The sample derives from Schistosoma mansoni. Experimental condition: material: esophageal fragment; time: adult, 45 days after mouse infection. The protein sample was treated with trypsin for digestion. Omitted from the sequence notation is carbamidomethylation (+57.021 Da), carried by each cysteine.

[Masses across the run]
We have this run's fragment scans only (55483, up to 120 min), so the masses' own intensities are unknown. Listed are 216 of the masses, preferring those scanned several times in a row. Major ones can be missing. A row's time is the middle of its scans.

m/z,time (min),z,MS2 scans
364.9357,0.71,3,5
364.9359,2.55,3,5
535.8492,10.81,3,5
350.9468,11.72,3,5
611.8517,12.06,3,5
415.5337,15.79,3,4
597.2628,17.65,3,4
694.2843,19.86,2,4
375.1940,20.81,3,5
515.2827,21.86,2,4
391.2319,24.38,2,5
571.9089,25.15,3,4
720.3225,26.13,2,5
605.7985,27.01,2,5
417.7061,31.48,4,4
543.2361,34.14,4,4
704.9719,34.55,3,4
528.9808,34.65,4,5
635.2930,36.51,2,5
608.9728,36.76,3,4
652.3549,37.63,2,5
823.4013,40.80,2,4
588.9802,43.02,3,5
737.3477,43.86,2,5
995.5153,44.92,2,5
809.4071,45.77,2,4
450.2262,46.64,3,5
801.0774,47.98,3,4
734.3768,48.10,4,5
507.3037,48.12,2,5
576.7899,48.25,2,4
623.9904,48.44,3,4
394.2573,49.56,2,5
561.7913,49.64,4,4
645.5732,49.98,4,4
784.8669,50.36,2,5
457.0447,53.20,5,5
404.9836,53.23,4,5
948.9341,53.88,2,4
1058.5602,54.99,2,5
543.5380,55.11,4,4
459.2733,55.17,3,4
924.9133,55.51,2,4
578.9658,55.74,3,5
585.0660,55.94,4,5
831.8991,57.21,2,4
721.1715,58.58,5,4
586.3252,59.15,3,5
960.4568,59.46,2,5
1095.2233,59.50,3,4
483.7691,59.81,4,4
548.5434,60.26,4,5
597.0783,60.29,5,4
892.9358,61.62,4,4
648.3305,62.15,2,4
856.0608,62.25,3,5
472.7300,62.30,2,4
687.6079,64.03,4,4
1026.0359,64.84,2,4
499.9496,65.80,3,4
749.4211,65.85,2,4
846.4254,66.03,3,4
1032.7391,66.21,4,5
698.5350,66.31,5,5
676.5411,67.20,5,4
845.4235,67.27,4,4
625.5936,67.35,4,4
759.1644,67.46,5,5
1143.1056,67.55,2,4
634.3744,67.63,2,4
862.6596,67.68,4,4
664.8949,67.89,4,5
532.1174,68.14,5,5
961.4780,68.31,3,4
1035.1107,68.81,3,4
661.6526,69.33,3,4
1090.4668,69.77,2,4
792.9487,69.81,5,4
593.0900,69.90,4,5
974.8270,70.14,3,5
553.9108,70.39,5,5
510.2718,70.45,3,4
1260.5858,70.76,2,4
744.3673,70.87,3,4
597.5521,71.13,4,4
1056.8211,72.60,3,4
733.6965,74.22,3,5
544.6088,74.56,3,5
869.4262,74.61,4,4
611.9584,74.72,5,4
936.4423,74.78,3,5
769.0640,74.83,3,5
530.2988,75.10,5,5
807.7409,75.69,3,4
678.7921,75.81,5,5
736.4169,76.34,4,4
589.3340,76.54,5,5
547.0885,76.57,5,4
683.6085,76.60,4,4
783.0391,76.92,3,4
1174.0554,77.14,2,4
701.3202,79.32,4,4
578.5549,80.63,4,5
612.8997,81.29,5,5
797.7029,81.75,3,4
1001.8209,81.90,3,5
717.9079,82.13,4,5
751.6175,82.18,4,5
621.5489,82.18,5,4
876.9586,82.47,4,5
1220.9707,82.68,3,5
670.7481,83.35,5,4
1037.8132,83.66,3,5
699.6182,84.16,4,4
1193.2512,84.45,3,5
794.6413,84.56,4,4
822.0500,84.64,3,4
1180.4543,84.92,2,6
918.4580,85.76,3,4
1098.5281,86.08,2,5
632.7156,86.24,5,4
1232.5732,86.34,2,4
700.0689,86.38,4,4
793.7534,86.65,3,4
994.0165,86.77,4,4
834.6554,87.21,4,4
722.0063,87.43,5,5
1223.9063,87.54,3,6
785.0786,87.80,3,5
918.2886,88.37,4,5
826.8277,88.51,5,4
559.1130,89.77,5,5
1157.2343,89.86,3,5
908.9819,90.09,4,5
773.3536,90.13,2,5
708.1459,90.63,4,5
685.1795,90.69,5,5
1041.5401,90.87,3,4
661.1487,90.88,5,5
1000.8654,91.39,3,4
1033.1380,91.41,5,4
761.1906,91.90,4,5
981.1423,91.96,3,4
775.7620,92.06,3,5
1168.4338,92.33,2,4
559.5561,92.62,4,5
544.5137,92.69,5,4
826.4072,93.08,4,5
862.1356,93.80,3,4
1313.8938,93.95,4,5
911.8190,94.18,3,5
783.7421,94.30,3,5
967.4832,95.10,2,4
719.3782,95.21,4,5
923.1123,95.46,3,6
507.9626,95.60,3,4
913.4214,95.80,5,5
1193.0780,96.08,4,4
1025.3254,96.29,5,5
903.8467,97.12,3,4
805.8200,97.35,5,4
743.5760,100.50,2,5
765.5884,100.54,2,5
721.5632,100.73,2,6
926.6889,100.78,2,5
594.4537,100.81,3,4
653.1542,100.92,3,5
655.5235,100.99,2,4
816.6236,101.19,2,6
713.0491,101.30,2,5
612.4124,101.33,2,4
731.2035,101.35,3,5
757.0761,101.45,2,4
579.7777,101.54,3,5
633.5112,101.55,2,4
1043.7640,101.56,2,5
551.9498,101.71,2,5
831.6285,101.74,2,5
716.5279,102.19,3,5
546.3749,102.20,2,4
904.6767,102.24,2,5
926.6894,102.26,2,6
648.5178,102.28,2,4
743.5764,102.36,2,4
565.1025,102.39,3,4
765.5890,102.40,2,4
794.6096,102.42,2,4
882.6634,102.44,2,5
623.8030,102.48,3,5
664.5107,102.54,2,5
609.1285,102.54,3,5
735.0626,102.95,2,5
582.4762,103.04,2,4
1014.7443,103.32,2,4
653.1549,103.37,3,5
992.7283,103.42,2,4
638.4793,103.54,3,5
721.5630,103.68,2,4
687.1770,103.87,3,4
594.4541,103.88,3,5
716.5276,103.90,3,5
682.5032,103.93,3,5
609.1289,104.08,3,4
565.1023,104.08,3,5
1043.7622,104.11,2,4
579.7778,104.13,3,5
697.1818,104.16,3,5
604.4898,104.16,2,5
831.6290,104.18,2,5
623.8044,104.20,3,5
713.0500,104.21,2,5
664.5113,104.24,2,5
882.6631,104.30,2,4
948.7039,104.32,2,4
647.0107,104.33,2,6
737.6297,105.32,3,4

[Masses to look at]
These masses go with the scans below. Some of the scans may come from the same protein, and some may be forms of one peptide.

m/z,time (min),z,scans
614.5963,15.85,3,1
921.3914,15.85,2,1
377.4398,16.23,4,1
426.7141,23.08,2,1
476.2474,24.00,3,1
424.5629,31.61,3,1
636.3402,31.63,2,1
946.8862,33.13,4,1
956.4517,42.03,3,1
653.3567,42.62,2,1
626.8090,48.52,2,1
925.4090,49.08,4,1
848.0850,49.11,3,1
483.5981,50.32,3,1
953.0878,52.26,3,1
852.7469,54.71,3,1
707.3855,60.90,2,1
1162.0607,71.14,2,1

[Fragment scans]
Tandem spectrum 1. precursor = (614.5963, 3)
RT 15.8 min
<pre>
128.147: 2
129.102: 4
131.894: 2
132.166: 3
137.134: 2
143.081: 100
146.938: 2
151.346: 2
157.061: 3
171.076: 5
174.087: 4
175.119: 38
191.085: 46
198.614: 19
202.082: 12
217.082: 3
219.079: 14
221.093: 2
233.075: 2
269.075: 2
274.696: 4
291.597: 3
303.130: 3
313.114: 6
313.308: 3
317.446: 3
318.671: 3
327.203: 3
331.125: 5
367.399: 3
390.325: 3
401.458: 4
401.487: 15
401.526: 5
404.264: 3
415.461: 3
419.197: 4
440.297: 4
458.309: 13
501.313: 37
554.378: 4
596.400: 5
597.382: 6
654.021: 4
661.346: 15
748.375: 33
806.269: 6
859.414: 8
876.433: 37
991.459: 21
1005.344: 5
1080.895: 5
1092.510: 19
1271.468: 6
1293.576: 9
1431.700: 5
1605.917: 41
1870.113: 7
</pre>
Possible sequences:
  SMNSESNTDQSCPTKR	confident
What each peak is:
174.087: internal NS-CO
175.119: y1
191.085: a2
202.082: internal NS
217.082: internal SE
219.079: b2
303.130: internal SNT
313.114: internal NSE-H2O
327.203: internal PTK
331.125: internal NSE
404.264: y3
501.313: y4
661.346: y5
748.375: y6
859.414: y7-NH3
876.433: y7
991.459: y8
1092.510: y9
1293.576: y11

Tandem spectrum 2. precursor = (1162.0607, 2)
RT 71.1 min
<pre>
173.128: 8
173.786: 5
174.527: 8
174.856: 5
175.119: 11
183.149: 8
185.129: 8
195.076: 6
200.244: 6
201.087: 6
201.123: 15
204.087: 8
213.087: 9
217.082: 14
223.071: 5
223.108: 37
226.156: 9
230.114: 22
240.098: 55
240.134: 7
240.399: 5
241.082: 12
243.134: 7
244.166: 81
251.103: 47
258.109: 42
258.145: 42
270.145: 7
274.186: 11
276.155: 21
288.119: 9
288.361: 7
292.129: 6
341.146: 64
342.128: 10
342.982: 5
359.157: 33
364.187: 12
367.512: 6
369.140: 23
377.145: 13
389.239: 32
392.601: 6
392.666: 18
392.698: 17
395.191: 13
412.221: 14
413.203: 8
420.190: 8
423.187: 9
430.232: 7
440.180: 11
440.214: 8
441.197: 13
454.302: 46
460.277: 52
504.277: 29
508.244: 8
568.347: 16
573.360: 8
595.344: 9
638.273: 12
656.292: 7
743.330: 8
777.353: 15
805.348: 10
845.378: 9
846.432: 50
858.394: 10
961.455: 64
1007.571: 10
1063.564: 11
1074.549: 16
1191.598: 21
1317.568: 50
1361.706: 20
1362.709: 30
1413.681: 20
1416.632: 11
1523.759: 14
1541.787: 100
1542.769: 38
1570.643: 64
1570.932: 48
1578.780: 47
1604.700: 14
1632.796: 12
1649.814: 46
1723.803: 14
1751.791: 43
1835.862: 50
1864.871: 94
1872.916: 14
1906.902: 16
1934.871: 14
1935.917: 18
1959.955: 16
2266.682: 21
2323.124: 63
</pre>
Possible sequences:
  QETVSEATDGIEAEFFNPIPK selected as M+1	fairly confident
What each peak is:
226.156: y2-H2O
230.114: a2
240.098: b2-H2O
241.082: b2-NH3
244.166: y2
258.109: b2
288.119: internal SEA
341.146: b3-H2O
342.128: b3-NH3
359.157: b3
440.214: b4-H2O
441.197: b4-NH3
454.302: y4
568.347: y5
656.292: b6-H2O
1191.598: y10
1361.706: y12
1362.709: y12 13C
1864.871: y17

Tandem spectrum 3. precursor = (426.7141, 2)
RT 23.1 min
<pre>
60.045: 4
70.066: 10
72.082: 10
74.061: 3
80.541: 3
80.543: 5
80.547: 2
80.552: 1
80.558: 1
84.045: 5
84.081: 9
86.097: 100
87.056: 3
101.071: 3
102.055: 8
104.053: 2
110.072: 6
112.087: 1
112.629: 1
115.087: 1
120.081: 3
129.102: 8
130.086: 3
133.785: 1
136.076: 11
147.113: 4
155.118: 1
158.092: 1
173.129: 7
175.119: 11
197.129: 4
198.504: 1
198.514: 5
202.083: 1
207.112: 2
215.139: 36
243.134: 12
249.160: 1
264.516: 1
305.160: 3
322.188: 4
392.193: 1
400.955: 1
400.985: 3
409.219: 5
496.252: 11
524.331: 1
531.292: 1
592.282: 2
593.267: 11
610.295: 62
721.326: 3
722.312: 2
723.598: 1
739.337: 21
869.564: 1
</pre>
Possible sequences:
  LENSSFR	confident
What each peak is:
60.045: immonium S
84.045: immonium E-H2O
86.097: immonium L/I
87.056: immonium N
102.055: immonium E
112.087: immonium R-NH3
120.081: immonium F
158.092: y1-NH3
175.119: y1
202.083: internal NS
215.139: a2
243.134: b2
305.160: y2-NH3
322.188: y2
392.193: y3-NH3
409.219: y3
496.252: y4
592.282: y5-H2O
593.267: y5-NH3
610.295: y5
721.326: y6-H2O
722.312: y6-NH3
739.337: y6

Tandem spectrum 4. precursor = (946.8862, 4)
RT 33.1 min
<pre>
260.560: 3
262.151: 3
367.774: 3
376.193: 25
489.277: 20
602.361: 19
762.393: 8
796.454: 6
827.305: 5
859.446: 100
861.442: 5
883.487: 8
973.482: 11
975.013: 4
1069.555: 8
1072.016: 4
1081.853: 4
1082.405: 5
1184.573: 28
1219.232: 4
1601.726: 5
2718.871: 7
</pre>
Possible sequences:
  TKLNDADSHDDQNCNYSNNNCSDENPCLINSR	tentative
What each peak is:
262.151: y2
376.193: y3
489.277: y4
602.361: y5
762.393: y6
859.446: y7
973.482: y8

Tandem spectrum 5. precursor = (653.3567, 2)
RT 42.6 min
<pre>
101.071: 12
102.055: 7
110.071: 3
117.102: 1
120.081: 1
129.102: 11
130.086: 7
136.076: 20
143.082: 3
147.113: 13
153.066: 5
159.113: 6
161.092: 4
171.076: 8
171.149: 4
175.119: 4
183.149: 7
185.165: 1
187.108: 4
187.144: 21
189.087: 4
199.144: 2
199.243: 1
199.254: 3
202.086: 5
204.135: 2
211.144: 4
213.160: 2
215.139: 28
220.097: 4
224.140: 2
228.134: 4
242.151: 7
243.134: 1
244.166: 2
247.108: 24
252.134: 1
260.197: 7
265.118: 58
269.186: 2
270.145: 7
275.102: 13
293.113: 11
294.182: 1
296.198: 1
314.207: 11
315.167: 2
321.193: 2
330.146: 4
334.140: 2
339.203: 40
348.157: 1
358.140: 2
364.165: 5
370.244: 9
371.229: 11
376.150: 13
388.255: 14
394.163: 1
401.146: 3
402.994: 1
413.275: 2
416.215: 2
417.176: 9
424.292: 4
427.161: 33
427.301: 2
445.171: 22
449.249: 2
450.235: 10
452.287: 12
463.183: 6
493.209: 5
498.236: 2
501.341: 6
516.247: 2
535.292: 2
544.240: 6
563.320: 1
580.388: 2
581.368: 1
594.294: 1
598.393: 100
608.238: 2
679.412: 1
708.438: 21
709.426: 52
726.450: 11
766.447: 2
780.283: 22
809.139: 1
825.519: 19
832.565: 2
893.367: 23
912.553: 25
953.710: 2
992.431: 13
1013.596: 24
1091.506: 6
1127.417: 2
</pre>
Possible sequences:
  EYTSVQPIQIK	confident
What each peak is:
101.071: immonium Q
102.055: a1
129.102: y1-H2O
130.086: y1-NH3
136.076: immonium Y
147.113: y1
159.113: internal SV-CO
161.092: internal TS-CO
171.076: internal TS-H2O
183.149: internal PI-CO
187.108: internal SV
189.087: internal TS
211.144: internal PI
228.134: internal VQ
242.151: internal IQ
260.197: y2
265.118: a2
275.102: b2-H2O
293.113: b2
315.167: internal SVQ
339.203: internal QPI
370.244: y3-H2O
371.229: y3-NH3
376.150: b3-H2O
388.255: y3
394.163: b3
416.215: internal TSVQ
452.287: internal PIQI
463.183: b4-H2O
501.341: y4
581.368: y5-NH3
598.393: y5
709.426: y6-NH3
726.450: y6
825.519: y7
912.553: y8
1013.596: y9
Another precursor seems to contribute: TLVVLGDDECGK (2+), giving y2 204.135, b2 215.139, b3 314.207, y3 364.165, b4 413.275, y4 493.209, y5 608.238, y7 780.283, y8 893.367, y9 992.431, y10 1091.506

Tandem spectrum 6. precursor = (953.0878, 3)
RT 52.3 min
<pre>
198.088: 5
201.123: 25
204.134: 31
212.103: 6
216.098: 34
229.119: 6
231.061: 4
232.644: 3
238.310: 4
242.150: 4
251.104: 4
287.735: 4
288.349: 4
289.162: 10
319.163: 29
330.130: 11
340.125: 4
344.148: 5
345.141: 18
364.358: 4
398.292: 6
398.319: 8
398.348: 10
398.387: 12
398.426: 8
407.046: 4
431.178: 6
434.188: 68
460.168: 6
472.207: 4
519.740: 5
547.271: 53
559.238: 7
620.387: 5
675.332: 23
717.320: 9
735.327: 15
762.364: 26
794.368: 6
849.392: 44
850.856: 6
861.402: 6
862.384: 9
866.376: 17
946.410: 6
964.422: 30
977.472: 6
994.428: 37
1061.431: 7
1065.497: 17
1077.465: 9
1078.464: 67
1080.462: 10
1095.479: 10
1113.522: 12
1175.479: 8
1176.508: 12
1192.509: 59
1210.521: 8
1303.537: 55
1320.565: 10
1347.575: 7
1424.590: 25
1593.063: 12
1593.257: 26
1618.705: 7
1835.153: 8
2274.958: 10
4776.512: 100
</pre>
Possible sequences:
  TNEDKFMQTVDDIQNNDSSQIDDGK	confident
What each peak is:
198.088: b2-H2O
201.123: internal TV
204.134: y2
216.098: b2
229.119: internal DI
231.061: internal DD
242.150: internal IQ
319.163: y3
330.130: internal VDD
344.148: internal DDI
345.141: b3
431.178: internal TVDD
434.188: y4
460.168: b4
472.207: internal DDIQ
547.271: y5
675.332: y6
735.327: b6
762.364: y7
849.392: y8
866.376: b7
946.410: y9-H2O
964.422: y9
994.428: b8
1061.431: y10-NH3
1077.465: b9-H2O
1078.464: y10
1095.479: b9
1175.479: y11-NH3
1192.509: y11
1303.537: y12-NH3
1320.565: y12
1424.590: b12

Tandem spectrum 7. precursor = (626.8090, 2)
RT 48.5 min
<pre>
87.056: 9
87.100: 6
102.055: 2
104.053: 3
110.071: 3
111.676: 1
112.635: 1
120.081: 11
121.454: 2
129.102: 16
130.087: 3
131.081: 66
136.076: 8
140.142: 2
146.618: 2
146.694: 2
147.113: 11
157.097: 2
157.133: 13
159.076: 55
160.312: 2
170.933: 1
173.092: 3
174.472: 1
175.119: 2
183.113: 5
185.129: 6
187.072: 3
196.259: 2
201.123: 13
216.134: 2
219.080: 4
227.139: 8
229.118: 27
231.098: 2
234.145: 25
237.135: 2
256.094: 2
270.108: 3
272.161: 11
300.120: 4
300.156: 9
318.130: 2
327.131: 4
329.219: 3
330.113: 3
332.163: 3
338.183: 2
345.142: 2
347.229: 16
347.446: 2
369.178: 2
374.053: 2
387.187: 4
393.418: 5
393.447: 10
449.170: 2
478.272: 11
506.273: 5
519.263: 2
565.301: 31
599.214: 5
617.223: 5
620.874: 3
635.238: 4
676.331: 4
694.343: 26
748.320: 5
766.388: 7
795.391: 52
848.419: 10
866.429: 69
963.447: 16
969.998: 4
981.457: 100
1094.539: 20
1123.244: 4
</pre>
Possible sequences:
  SALDATESMLSK	confident
What each peak is:
102.055: immonium E
104.053: immonium M
129.102: y1-H2O
130.087: y1-NH3
131.081: a2
147.113: y1
157.133: internal AL-CO
159.076: b2
173.092: internal AT
183.113: internal LS-H2O
185.129: internal AL
187.072: internal DA
201.123: internal LS
216.134: y2-H2O
219.080: internal SM
229.118: internal LD
231.098: internal TE
234.145: y2
272.161: b3
300.120: internal TES-H2O
300.156: internal ALD
318.130: internal TES
329.219: y3-H2O
332.163: internal SML
347.229: y3
369.178: b4-H2O
387.187: b4
449.170: internal TESM
478.272: y4
565.301: y5
676.331: y6-H2O
694.343: y6
795.391: y7
848.419: y8-H2O
866.429: y8
963.447: y9-H2O
981.457: y9
1094.539: y10

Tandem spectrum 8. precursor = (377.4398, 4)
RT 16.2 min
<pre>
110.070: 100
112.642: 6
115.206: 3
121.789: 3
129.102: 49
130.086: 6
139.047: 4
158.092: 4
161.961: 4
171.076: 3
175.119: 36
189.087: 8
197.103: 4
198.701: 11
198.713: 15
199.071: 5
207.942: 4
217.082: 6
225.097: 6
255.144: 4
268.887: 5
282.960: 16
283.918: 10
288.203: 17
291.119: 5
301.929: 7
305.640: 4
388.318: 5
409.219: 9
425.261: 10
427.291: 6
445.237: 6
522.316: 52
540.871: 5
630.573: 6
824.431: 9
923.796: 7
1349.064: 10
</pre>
Possible sequences:
  HSNKSESNTPHIR	confident
What each peak is:
110.070: immonium H
158.092: y1-NH3
175.119: y1
189.087: internal SE-CO
197.103: a2
199.071: internal SE-H2O
217.082: internal SE
225.097: b2
288.203: y2
425.261: y3
522.316: y4
824.431: y7

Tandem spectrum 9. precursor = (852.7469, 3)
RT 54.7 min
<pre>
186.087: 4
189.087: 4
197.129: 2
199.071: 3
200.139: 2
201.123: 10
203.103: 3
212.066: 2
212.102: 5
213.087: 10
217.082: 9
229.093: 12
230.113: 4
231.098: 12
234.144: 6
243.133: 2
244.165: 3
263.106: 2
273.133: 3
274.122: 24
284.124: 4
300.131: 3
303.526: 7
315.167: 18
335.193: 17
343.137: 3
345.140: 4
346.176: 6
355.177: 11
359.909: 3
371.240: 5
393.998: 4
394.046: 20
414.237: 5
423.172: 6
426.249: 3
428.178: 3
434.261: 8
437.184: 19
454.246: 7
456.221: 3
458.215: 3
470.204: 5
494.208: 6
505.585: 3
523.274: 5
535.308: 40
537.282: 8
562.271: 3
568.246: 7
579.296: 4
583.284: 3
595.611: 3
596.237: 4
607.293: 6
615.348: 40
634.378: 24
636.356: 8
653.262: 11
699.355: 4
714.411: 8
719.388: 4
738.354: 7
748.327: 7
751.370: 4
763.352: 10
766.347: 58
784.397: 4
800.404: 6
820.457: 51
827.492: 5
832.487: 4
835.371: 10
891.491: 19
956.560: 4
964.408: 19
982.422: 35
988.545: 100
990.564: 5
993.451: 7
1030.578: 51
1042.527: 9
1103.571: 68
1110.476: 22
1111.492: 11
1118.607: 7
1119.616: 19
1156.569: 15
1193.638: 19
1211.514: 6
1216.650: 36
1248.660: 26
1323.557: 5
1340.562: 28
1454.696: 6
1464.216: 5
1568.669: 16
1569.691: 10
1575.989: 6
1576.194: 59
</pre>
Possible sequences:
  DTQNHGLSEQTEIDPAWVTVTSK	confident
What each peak is:
189.087: a2
199.071: b2-H2O
201.123: internal LS
203.103: internal TE-CO
212.102: internal TQ-H2O
213.087: internal DP
217.082: b2
230.113: internal TQ
231.098: internal TE
234.144: y2
243.133: internal EI
284.124: internal DPA
335.193: y3
345.140: b3
355.177: internal PAW
434.261: y4
454.246: internal PAWV
470.204: internal DPAW
535.308: y5
568.246: a5
596.237: b5
634.378: y6
653.262: b6
738.354: a7
748.327: b7-H2O
766.347: b7
820.457: y7
835.371: b8-H2O
891.491: y8
964.408: b9-H2O
982.422: b9
988.545: y9
1103.571: y10
1110.476: b10
1211.514: b11
1216.650: y11
1323.557: b12-NH3
1340.562: b12
1568.669: b14

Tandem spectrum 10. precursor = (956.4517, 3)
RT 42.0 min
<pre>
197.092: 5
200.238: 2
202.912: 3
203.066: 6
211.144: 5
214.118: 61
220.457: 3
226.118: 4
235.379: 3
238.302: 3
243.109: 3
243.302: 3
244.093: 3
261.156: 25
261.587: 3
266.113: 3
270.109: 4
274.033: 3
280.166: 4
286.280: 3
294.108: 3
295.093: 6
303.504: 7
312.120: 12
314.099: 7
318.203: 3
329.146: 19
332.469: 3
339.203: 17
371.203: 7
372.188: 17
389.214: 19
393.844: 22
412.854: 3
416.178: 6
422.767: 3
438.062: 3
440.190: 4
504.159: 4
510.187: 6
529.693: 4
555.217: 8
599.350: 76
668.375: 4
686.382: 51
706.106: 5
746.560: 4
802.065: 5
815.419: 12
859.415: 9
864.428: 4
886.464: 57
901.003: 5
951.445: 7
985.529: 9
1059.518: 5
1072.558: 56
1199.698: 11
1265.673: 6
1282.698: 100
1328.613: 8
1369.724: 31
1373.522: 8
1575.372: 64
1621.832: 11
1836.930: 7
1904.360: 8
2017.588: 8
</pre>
Possible sequences:
  NVDSEGDQSVSENHSPISVAESPIQNK	confident
What each peak is:
197.092: b2-NH3
203.066: internal DS
211.144: internal PI
214.118: b2
243.109: internal QN
244.093: internal DQ
261.156: y2
312.120: b3-NH3
329.146: b3
339.203: internal PIQ
371.203: y3-H2O
372.188: y3-NH3
389.214: y3
416.178: b4
599.350: y5
668.375: y6-H2O
686.382: y6
815.419: y7
886.464: y8
985.529: y9
1072.558: y10
1265.673: y12-NH3
1282.698: y12
1369.724: y13
1836.930: y17

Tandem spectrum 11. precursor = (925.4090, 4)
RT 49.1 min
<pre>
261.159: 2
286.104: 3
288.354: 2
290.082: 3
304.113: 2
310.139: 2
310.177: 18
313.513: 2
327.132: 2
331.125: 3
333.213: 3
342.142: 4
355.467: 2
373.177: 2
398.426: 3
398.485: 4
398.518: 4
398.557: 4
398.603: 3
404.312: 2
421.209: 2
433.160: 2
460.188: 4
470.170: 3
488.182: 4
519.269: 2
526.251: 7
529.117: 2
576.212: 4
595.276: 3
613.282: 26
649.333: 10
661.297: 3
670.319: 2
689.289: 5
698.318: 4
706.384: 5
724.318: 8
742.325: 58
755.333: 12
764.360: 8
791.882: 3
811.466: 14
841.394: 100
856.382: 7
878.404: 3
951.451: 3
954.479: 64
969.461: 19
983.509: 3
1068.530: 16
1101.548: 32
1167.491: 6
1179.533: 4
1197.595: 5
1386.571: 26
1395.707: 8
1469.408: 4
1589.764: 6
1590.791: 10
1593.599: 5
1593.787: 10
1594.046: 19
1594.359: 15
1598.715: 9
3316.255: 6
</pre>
Possible sequences:
  SSSINHETIVQMNDHTDQTESDQFIVESSEYK	fairly confident
What each peak is:
261.159: internal FI
286.104: internal ESS-H2O
304.113: internal ESS
310.177: y2
331.125: internal SDQ
421.209: y3-H2O
433.160: internal TESD
526.251: y4
595.276: y5-H2O
613.282: y5
724.318: y6-H2O
742.325: y6
755.333: b7
841.394: y7
856.382: b8
951.451: b9-H2O
954.479: y8
969.461: b9
1068.530: b10
1101.548: y9

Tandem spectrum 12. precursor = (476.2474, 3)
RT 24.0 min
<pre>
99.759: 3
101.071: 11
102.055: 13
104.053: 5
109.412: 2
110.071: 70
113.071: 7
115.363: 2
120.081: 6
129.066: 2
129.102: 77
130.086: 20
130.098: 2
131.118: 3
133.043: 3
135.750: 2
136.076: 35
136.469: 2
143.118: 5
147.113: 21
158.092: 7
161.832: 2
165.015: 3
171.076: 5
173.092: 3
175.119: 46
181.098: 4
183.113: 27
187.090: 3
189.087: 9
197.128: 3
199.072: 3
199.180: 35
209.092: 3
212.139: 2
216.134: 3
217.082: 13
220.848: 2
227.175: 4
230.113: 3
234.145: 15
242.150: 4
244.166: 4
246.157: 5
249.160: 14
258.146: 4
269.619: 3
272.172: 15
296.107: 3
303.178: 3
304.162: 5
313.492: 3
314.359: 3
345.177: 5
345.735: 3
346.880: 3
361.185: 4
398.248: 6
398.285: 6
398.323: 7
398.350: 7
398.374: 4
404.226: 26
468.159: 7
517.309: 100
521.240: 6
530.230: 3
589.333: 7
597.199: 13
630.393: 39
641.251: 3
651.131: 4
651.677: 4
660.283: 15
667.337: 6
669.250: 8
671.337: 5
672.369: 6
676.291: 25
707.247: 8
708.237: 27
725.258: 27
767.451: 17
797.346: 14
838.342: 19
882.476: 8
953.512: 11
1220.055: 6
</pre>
Possible sequences:
  KSEEADHILTQR	confident
What each peak is:
101.071: immonium Q
102.055: immonium E
110.071: immonium H
158.092: y1-NH3
173.092: b3²⁺
175.119: y1
216.134: b2
303.178: y2
345.177: b3
404.226: y3
517.309: y4
630.393: y5
660.283: b6
767.451: y6
797.346: b7
882.476: y7
953.512: y8

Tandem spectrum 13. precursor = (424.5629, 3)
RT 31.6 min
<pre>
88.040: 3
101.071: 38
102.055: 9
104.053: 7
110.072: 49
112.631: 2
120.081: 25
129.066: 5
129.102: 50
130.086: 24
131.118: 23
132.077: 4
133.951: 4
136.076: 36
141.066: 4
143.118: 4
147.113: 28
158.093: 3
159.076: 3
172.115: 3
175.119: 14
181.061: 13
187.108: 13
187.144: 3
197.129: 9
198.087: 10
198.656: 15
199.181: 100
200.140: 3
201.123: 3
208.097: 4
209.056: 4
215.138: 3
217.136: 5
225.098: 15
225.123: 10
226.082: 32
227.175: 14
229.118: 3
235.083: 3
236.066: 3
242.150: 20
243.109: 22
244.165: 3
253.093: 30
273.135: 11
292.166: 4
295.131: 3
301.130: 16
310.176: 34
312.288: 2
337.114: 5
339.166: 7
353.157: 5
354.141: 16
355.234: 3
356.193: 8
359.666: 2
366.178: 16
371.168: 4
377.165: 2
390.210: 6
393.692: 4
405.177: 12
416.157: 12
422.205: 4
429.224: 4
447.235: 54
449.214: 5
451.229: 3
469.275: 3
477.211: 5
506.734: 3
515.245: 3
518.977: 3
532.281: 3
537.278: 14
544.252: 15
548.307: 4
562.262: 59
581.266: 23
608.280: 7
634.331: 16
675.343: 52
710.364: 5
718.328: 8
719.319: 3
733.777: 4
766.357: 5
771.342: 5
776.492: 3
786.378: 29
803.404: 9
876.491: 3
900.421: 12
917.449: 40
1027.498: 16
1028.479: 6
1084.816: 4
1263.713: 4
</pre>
Possible sequences:
  LLQNQIDHYK	confident
What each peak is:
88.040: immonium D
101.071: immonium Q
110.072: immonium H
129.102: y1-H2O
130.086: y1-NH3
136.076: immonium Y
147.113: y1
199.181: a2
201.123: internal ID-CO
225.098: internal DH-CO
227.175: b2
229.118: internal ID
242.150: internal LQ
243.109: internal QN
253.093: internal DH
273.135: internal HY-CO
292.166: y2-H2O
301.130: internal HY
310.176: y2
355.234: b3
356.193: internal LQN
366.178: internal IDH
371.168: internal QNQ
393.692: y6-NH3²⁺
416.157: internal DHY
429.224: y3-H2O
447.235: y3
469.275: b4
544.252: y4-H2O
562.262: y4
675.343: y5
786.378: y6-NH3
803.404: y6
900.421: y7-NH3
917.449: y7
1027.498: y8-H2O
1028.479: y8-NH3

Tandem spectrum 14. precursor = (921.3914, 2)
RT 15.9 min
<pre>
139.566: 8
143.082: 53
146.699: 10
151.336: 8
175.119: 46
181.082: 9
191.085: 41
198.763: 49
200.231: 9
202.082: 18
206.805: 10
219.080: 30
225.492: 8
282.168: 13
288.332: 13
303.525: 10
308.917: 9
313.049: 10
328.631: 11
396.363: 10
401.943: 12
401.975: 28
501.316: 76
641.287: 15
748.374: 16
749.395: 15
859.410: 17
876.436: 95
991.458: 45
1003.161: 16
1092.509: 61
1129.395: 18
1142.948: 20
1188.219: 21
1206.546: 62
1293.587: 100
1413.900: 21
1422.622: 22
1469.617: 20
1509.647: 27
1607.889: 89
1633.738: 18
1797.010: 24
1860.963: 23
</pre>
Same neutral mass as scan 1, in a different charge state and at about the same time. Recurring here: that scan's b2, y1, y4, y6, y7, y8, y9 and y11.
Possible sequences:
  SMNSESNTDQSCPTKR	confident
What each peak is:
175.119: y1
191.085: a2
202.082: internal NS
219.080: b2
501.316: y4
748.374: y6
859.410: y7-NH3
876.436: y7
991.458: y8
1092.509: y9
1206.546: y10
1293.587: y11
1422.622: y12
1509.647: y13

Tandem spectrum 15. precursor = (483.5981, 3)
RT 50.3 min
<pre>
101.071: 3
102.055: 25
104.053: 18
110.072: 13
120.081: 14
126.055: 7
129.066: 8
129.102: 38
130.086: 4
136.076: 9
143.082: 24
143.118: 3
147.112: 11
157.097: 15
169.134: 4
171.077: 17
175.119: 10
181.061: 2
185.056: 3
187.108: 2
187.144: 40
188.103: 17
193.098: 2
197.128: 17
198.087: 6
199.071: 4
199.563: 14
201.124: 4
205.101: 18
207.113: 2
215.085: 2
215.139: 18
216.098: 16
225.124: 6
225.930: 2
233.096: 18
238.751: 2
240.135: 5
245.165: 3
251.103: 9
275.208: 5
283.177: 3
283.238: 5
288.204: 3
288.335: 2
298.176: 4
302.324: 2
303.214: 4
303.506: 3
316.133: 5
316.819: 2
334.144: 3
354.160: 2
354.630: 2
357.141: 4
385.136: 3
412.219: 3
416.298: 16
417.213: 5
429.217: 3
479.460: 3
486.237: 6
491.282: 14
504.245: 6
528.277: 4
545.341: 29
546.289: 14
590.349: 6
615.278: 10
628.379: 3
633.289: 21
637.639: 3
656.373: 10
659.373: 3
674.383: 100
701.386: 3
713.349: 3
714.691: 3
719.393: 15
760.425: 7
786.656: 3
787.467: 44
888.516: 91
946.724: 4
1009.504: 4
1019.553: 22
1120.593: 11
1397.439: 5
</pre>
Possible sequences:
  NTLTMTIEELRK	confident
What each peak is:
102.055: immonium E
104.053: immonium M
129.102: y1-H2O
130.086: y1-NH3
147.112: y1
187.144: internal TL-CO
188.103: a2
197.128: internal TL-H2O
198.087: b2-H2O
199.071: b2-NH3
205.101: internal TM-CO
215.085: internal TM-H2O
215.139: internal TL
216.098: b2
233.096: internal TM
303.214: y2
316.133: internal TMT-H2O
334.144: internal TMT
412.219: b4-H2O
416.298: y3
528.277: internal EELR
545.341: y4
656.373: y5-H2O
674.383: y5
787.467: y6
888.516: y7
1019.553: y8
1120.593: y9

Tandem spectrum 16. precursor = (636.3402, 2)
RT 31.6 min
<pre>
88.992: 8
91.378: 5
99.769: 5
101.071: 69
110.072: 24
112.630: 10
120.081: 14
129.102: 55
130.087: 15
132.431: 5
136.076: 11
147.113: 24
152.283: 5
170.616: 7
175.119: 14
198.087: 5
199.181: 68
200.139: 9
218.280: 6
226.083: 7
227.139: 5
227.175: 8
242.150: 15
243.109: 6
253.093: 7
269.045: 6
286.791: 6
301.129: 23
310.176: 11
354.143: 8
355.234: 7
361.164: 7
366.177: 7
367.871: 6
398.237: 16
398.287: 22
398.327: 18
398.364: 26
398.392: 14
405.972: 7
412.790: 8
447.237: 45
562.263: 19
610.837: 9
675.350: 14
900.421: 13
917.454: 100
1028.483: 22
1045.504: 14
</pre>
The same neutral mass as scan 13, at another charge and at about the same time. Recurring here: that scan's b2, b3, y1, y2, y3, y4, y5 and y7.
Possible sequences:
  LLQNQIDHYK	confident
What each peak is:
101.071: immonium Q
110.072: immonium H
129.102: y1-H2O
130.087: y1-NH3
136.076: immonium Y
147.113: y1
199.181: a2
227.175: b2
242.150: internal LQ
243.109: internal QN
253.093: internal DH
301.129: internal HY
310.176: y2
355.234: b3
366.177: internal IDH
447.237: y3
562.263: y4
675.350: y5
900.421: y7-NH3
917.454: y7
1028.483: y8-NH3
1045.504: y8

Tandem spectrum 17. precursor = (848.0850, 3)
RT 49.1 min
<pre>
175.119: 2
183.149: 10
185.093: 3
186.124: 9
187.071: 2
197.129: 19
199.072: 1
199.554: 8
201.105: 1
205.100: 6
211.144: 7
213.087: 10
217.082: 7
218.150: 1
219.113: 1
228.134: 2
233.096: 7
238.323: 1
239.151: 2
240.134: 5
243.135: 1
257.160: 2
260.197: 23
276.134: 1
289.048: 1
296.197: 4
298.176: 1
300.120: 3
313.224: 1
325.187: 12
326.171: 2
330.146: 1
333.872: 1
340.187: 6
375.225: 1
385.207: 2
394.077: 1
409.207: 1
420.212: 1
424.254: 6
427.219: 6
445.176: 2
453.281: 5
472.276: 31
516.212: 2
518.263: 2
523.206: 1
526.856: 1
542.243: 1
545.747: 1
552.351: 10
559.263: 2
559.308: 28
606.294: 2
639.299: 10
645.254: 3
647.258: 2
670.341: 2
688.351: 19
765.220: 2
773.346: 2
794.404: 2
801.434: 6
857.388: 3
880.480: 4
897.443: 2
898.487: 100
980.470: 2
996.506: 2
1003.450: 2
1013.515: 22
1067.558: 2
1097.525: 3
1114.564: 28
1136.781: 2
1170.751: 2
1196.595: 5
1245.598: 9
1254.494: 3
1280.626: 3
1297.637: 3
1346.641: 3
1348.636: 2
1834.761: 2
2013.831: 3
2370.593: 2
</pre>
Possible sequences:
  VPVQKPMTDAETMTDPIESPDIK	confident
What each peak is:
183.149: internal PI-CO
185.093: internal SP
187.071: internal DA
197.129: b2
199.072: internal TD-H2O
205.100: internal MT-CO
211.144: internal PI
213.087: internal DP
217.082: internal TD
228.134: internal VQ
233.096: internal MT
243.135: internal IE
257.160: internal QK
260.197: y2
296.197: b3
300.120: internal SPD
325.187: internal PVQ
326.171: internal DPI
330.146: internal PMT
340.187: internal PIE
375.225: y3
424.254: b4
427.219: internal TDPI
445.176: internal PMTD
453.281: internal PVQK
472.276: y4
516.212: internal PMTDA
552.351: b5
559.308: y5
639.299: internal PIESPD
645.254: internal PMTDAE
670.341: y6-H2O
688.351: y6
801.434: y7
880.480: y8-H2O
898.487: y8
1013.515: y9
1067.558: b10
1097.525: y10-NH3
1114.564: y10
1196.595: b11
1245.598: y11
1280.626: b12-NH3
1297.637: b12
1346.641: y12

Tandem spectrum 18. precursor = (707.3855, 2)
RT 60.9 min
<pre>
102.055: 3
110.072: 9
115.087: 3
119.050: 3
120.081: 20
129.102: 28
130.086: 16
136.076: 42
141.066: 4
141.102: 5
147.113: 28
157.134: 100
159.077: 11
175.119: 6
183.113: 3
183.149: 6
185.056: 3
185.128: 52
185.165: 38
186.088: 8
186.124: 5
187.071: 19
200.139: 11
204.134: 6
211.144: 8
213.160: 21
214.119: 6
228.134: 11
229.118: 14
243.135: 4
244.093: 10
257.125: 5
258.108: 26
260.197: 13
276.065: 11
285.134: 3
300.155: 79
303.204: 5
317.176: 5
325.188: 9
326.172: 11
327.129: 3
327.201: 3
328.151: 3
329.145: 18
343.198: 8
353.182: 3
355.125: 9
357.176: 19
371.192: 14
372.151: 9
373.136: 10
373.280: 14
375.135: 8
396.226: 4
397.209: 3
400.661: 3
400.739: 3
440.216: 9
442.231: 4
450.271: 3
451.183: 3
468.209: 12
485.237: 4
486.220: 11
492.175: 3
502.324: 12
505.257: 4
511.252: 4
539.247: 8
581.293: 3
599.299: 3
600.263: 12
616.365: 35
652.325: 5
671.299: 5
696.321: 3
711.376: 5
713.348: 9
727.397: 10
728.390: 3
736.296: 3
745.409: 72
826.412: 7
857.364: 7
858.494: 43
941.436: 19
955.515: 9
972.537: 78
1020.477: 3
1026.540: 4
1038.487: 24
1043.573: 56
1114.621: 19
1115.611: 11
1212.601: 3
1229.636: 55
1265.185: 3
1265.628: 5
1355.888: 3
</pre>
Possible sequences:
  ALDAANIENELLK	confident
What each peak is:
102.055: immonium E
129.102: y1-H2O
130.086: y1-NH3
147.113: y1
157.134: a2
159.077: internal DA-CO
185.128: b2
186.088: internal AN
187.071: internal DA
200.139: internal NI-CO
228.134: internal NI
229.118: internal LD
243.135: internal IE
244.093: internal EN
257.125: internal AAN
258.108: internal DAA
260.197: y2
300.155: b3
343.198: a4
353.182: b4-H2O
355.125: internal ENE-H2O
357.176: internal NIE
371.192: b4
372.151: internal DAAN
373.136: internal ENE
373.280: y3
442.231: b5
486.220: internal IENE
502.324: y4
539.247: b6-NH3
616.365: y5
652.325: b7-NH3
727.397: y6-H2O
745.409: y6
858.494: y7
955.515: y8-NH3
972.537: y8
1026.540: y9-NH3
1043.573: y9
1212.601: y11-NH3
1229.636: y11

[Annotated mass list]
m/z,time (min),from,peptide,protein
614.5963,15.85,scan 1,SMNSESNTDQSCPTKR,TMF_TATA_bd domain-containing protein (A0A3Q0KU06)
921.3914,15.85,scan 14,SMNSESNTDQSCPTKR,TMF_TATA_bd domain-containing protein (A0A3Q0KU06)
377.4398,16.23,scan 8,HSNKSESNTPHIR,TMF_TATA_bd domain-containing protein (A0A3Q0KU06)
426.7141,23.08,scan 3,LENSSFR,TMF_TATA_bd domain-containing protein (A0A3Q0KU06)
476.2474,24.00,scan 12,KSEEADHILTQR,TMF_TATA_bd domain-containing protein (A0A3Q0KU06)
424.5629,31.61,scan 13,LLQNQIDHYK,TMF_TATA_bd domain-containing protein (A0A3Q0KU06)
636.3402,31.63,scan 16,LLQNQIDHYK,TMF_TATA_bd domain-containing protein (A0A3Q0KU06)
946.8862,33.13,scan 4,TKLNDADSHDDQNCNYSNNNCSDENPCLINSR (uncertain),"TMF_TATA_bd domain-containing protein (A0A3Q0KU06), if the peptide is right"
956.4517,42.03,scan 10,NVDSEGDQSVSENHSPISVAESPIQNK,TMF_TATA_bd domain-containing protein (A0A3Q0KU06)
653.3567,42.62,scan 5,EYTSVQPIQIK,TMF_TATA_bd domain-containing protein (A0A3Q0KU06)
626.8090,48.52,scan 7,SALDATESMLSK,TMF_TATA_bd domain-containing protein (A0A3Q0KU06)
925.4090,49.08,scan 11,SSSINHETIVQMNDHTDQTESDQFIVESSEYK,TMF_TATA_bd domain-containing protein (A0A3Q0KU06)
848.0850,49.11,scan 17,VPVQKPMTDAETMTDPIESPDIK,TMF_TATA_bd domain-containing protein (A0A3Q0KU06)
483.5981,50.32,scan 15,NTLTMTIEELRK,TMF_TATA_bd domain-containing protein (A0A3Q0KU06)
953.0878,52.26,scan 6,TNEDKFMQTVDDIQNNDSSQIDDGK,TMF_TATA_bd domain-containing protein (A0A3Q0KU06)
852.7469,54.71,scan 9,DTQNHGLSEQTEIDPAWVTVTSK,TMF_TATA_bd domain-containing protein (A0A3Q0KU06)
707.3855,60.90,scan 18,ALDAANIENELLK,TMF_TATA_bd domain-containing protein (A0A3Q0KU06)
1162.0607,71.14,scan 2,QETVSEATDGIEAEFFNPIPK selected as M+1,TMF_TATA_bd domain-containing protein (A0A3Q0KU06)

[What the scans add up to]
- Scans 1, 2, 3, 5, 6, 7, 8, 9, 10, 11, 12, 13, 14, 15, 16, 17 and 18: 15 peptides of TMF_TATA_bd domain-containing protein (A0A3Q0KU06). These scans cover residues 80-92, 115-146, 159-181, 195-221, 245-260, 394-416, 518-529, 538-544, 682-760, 775-787 and 805-816 of its 1039 residues. Scan 4 may belong here too.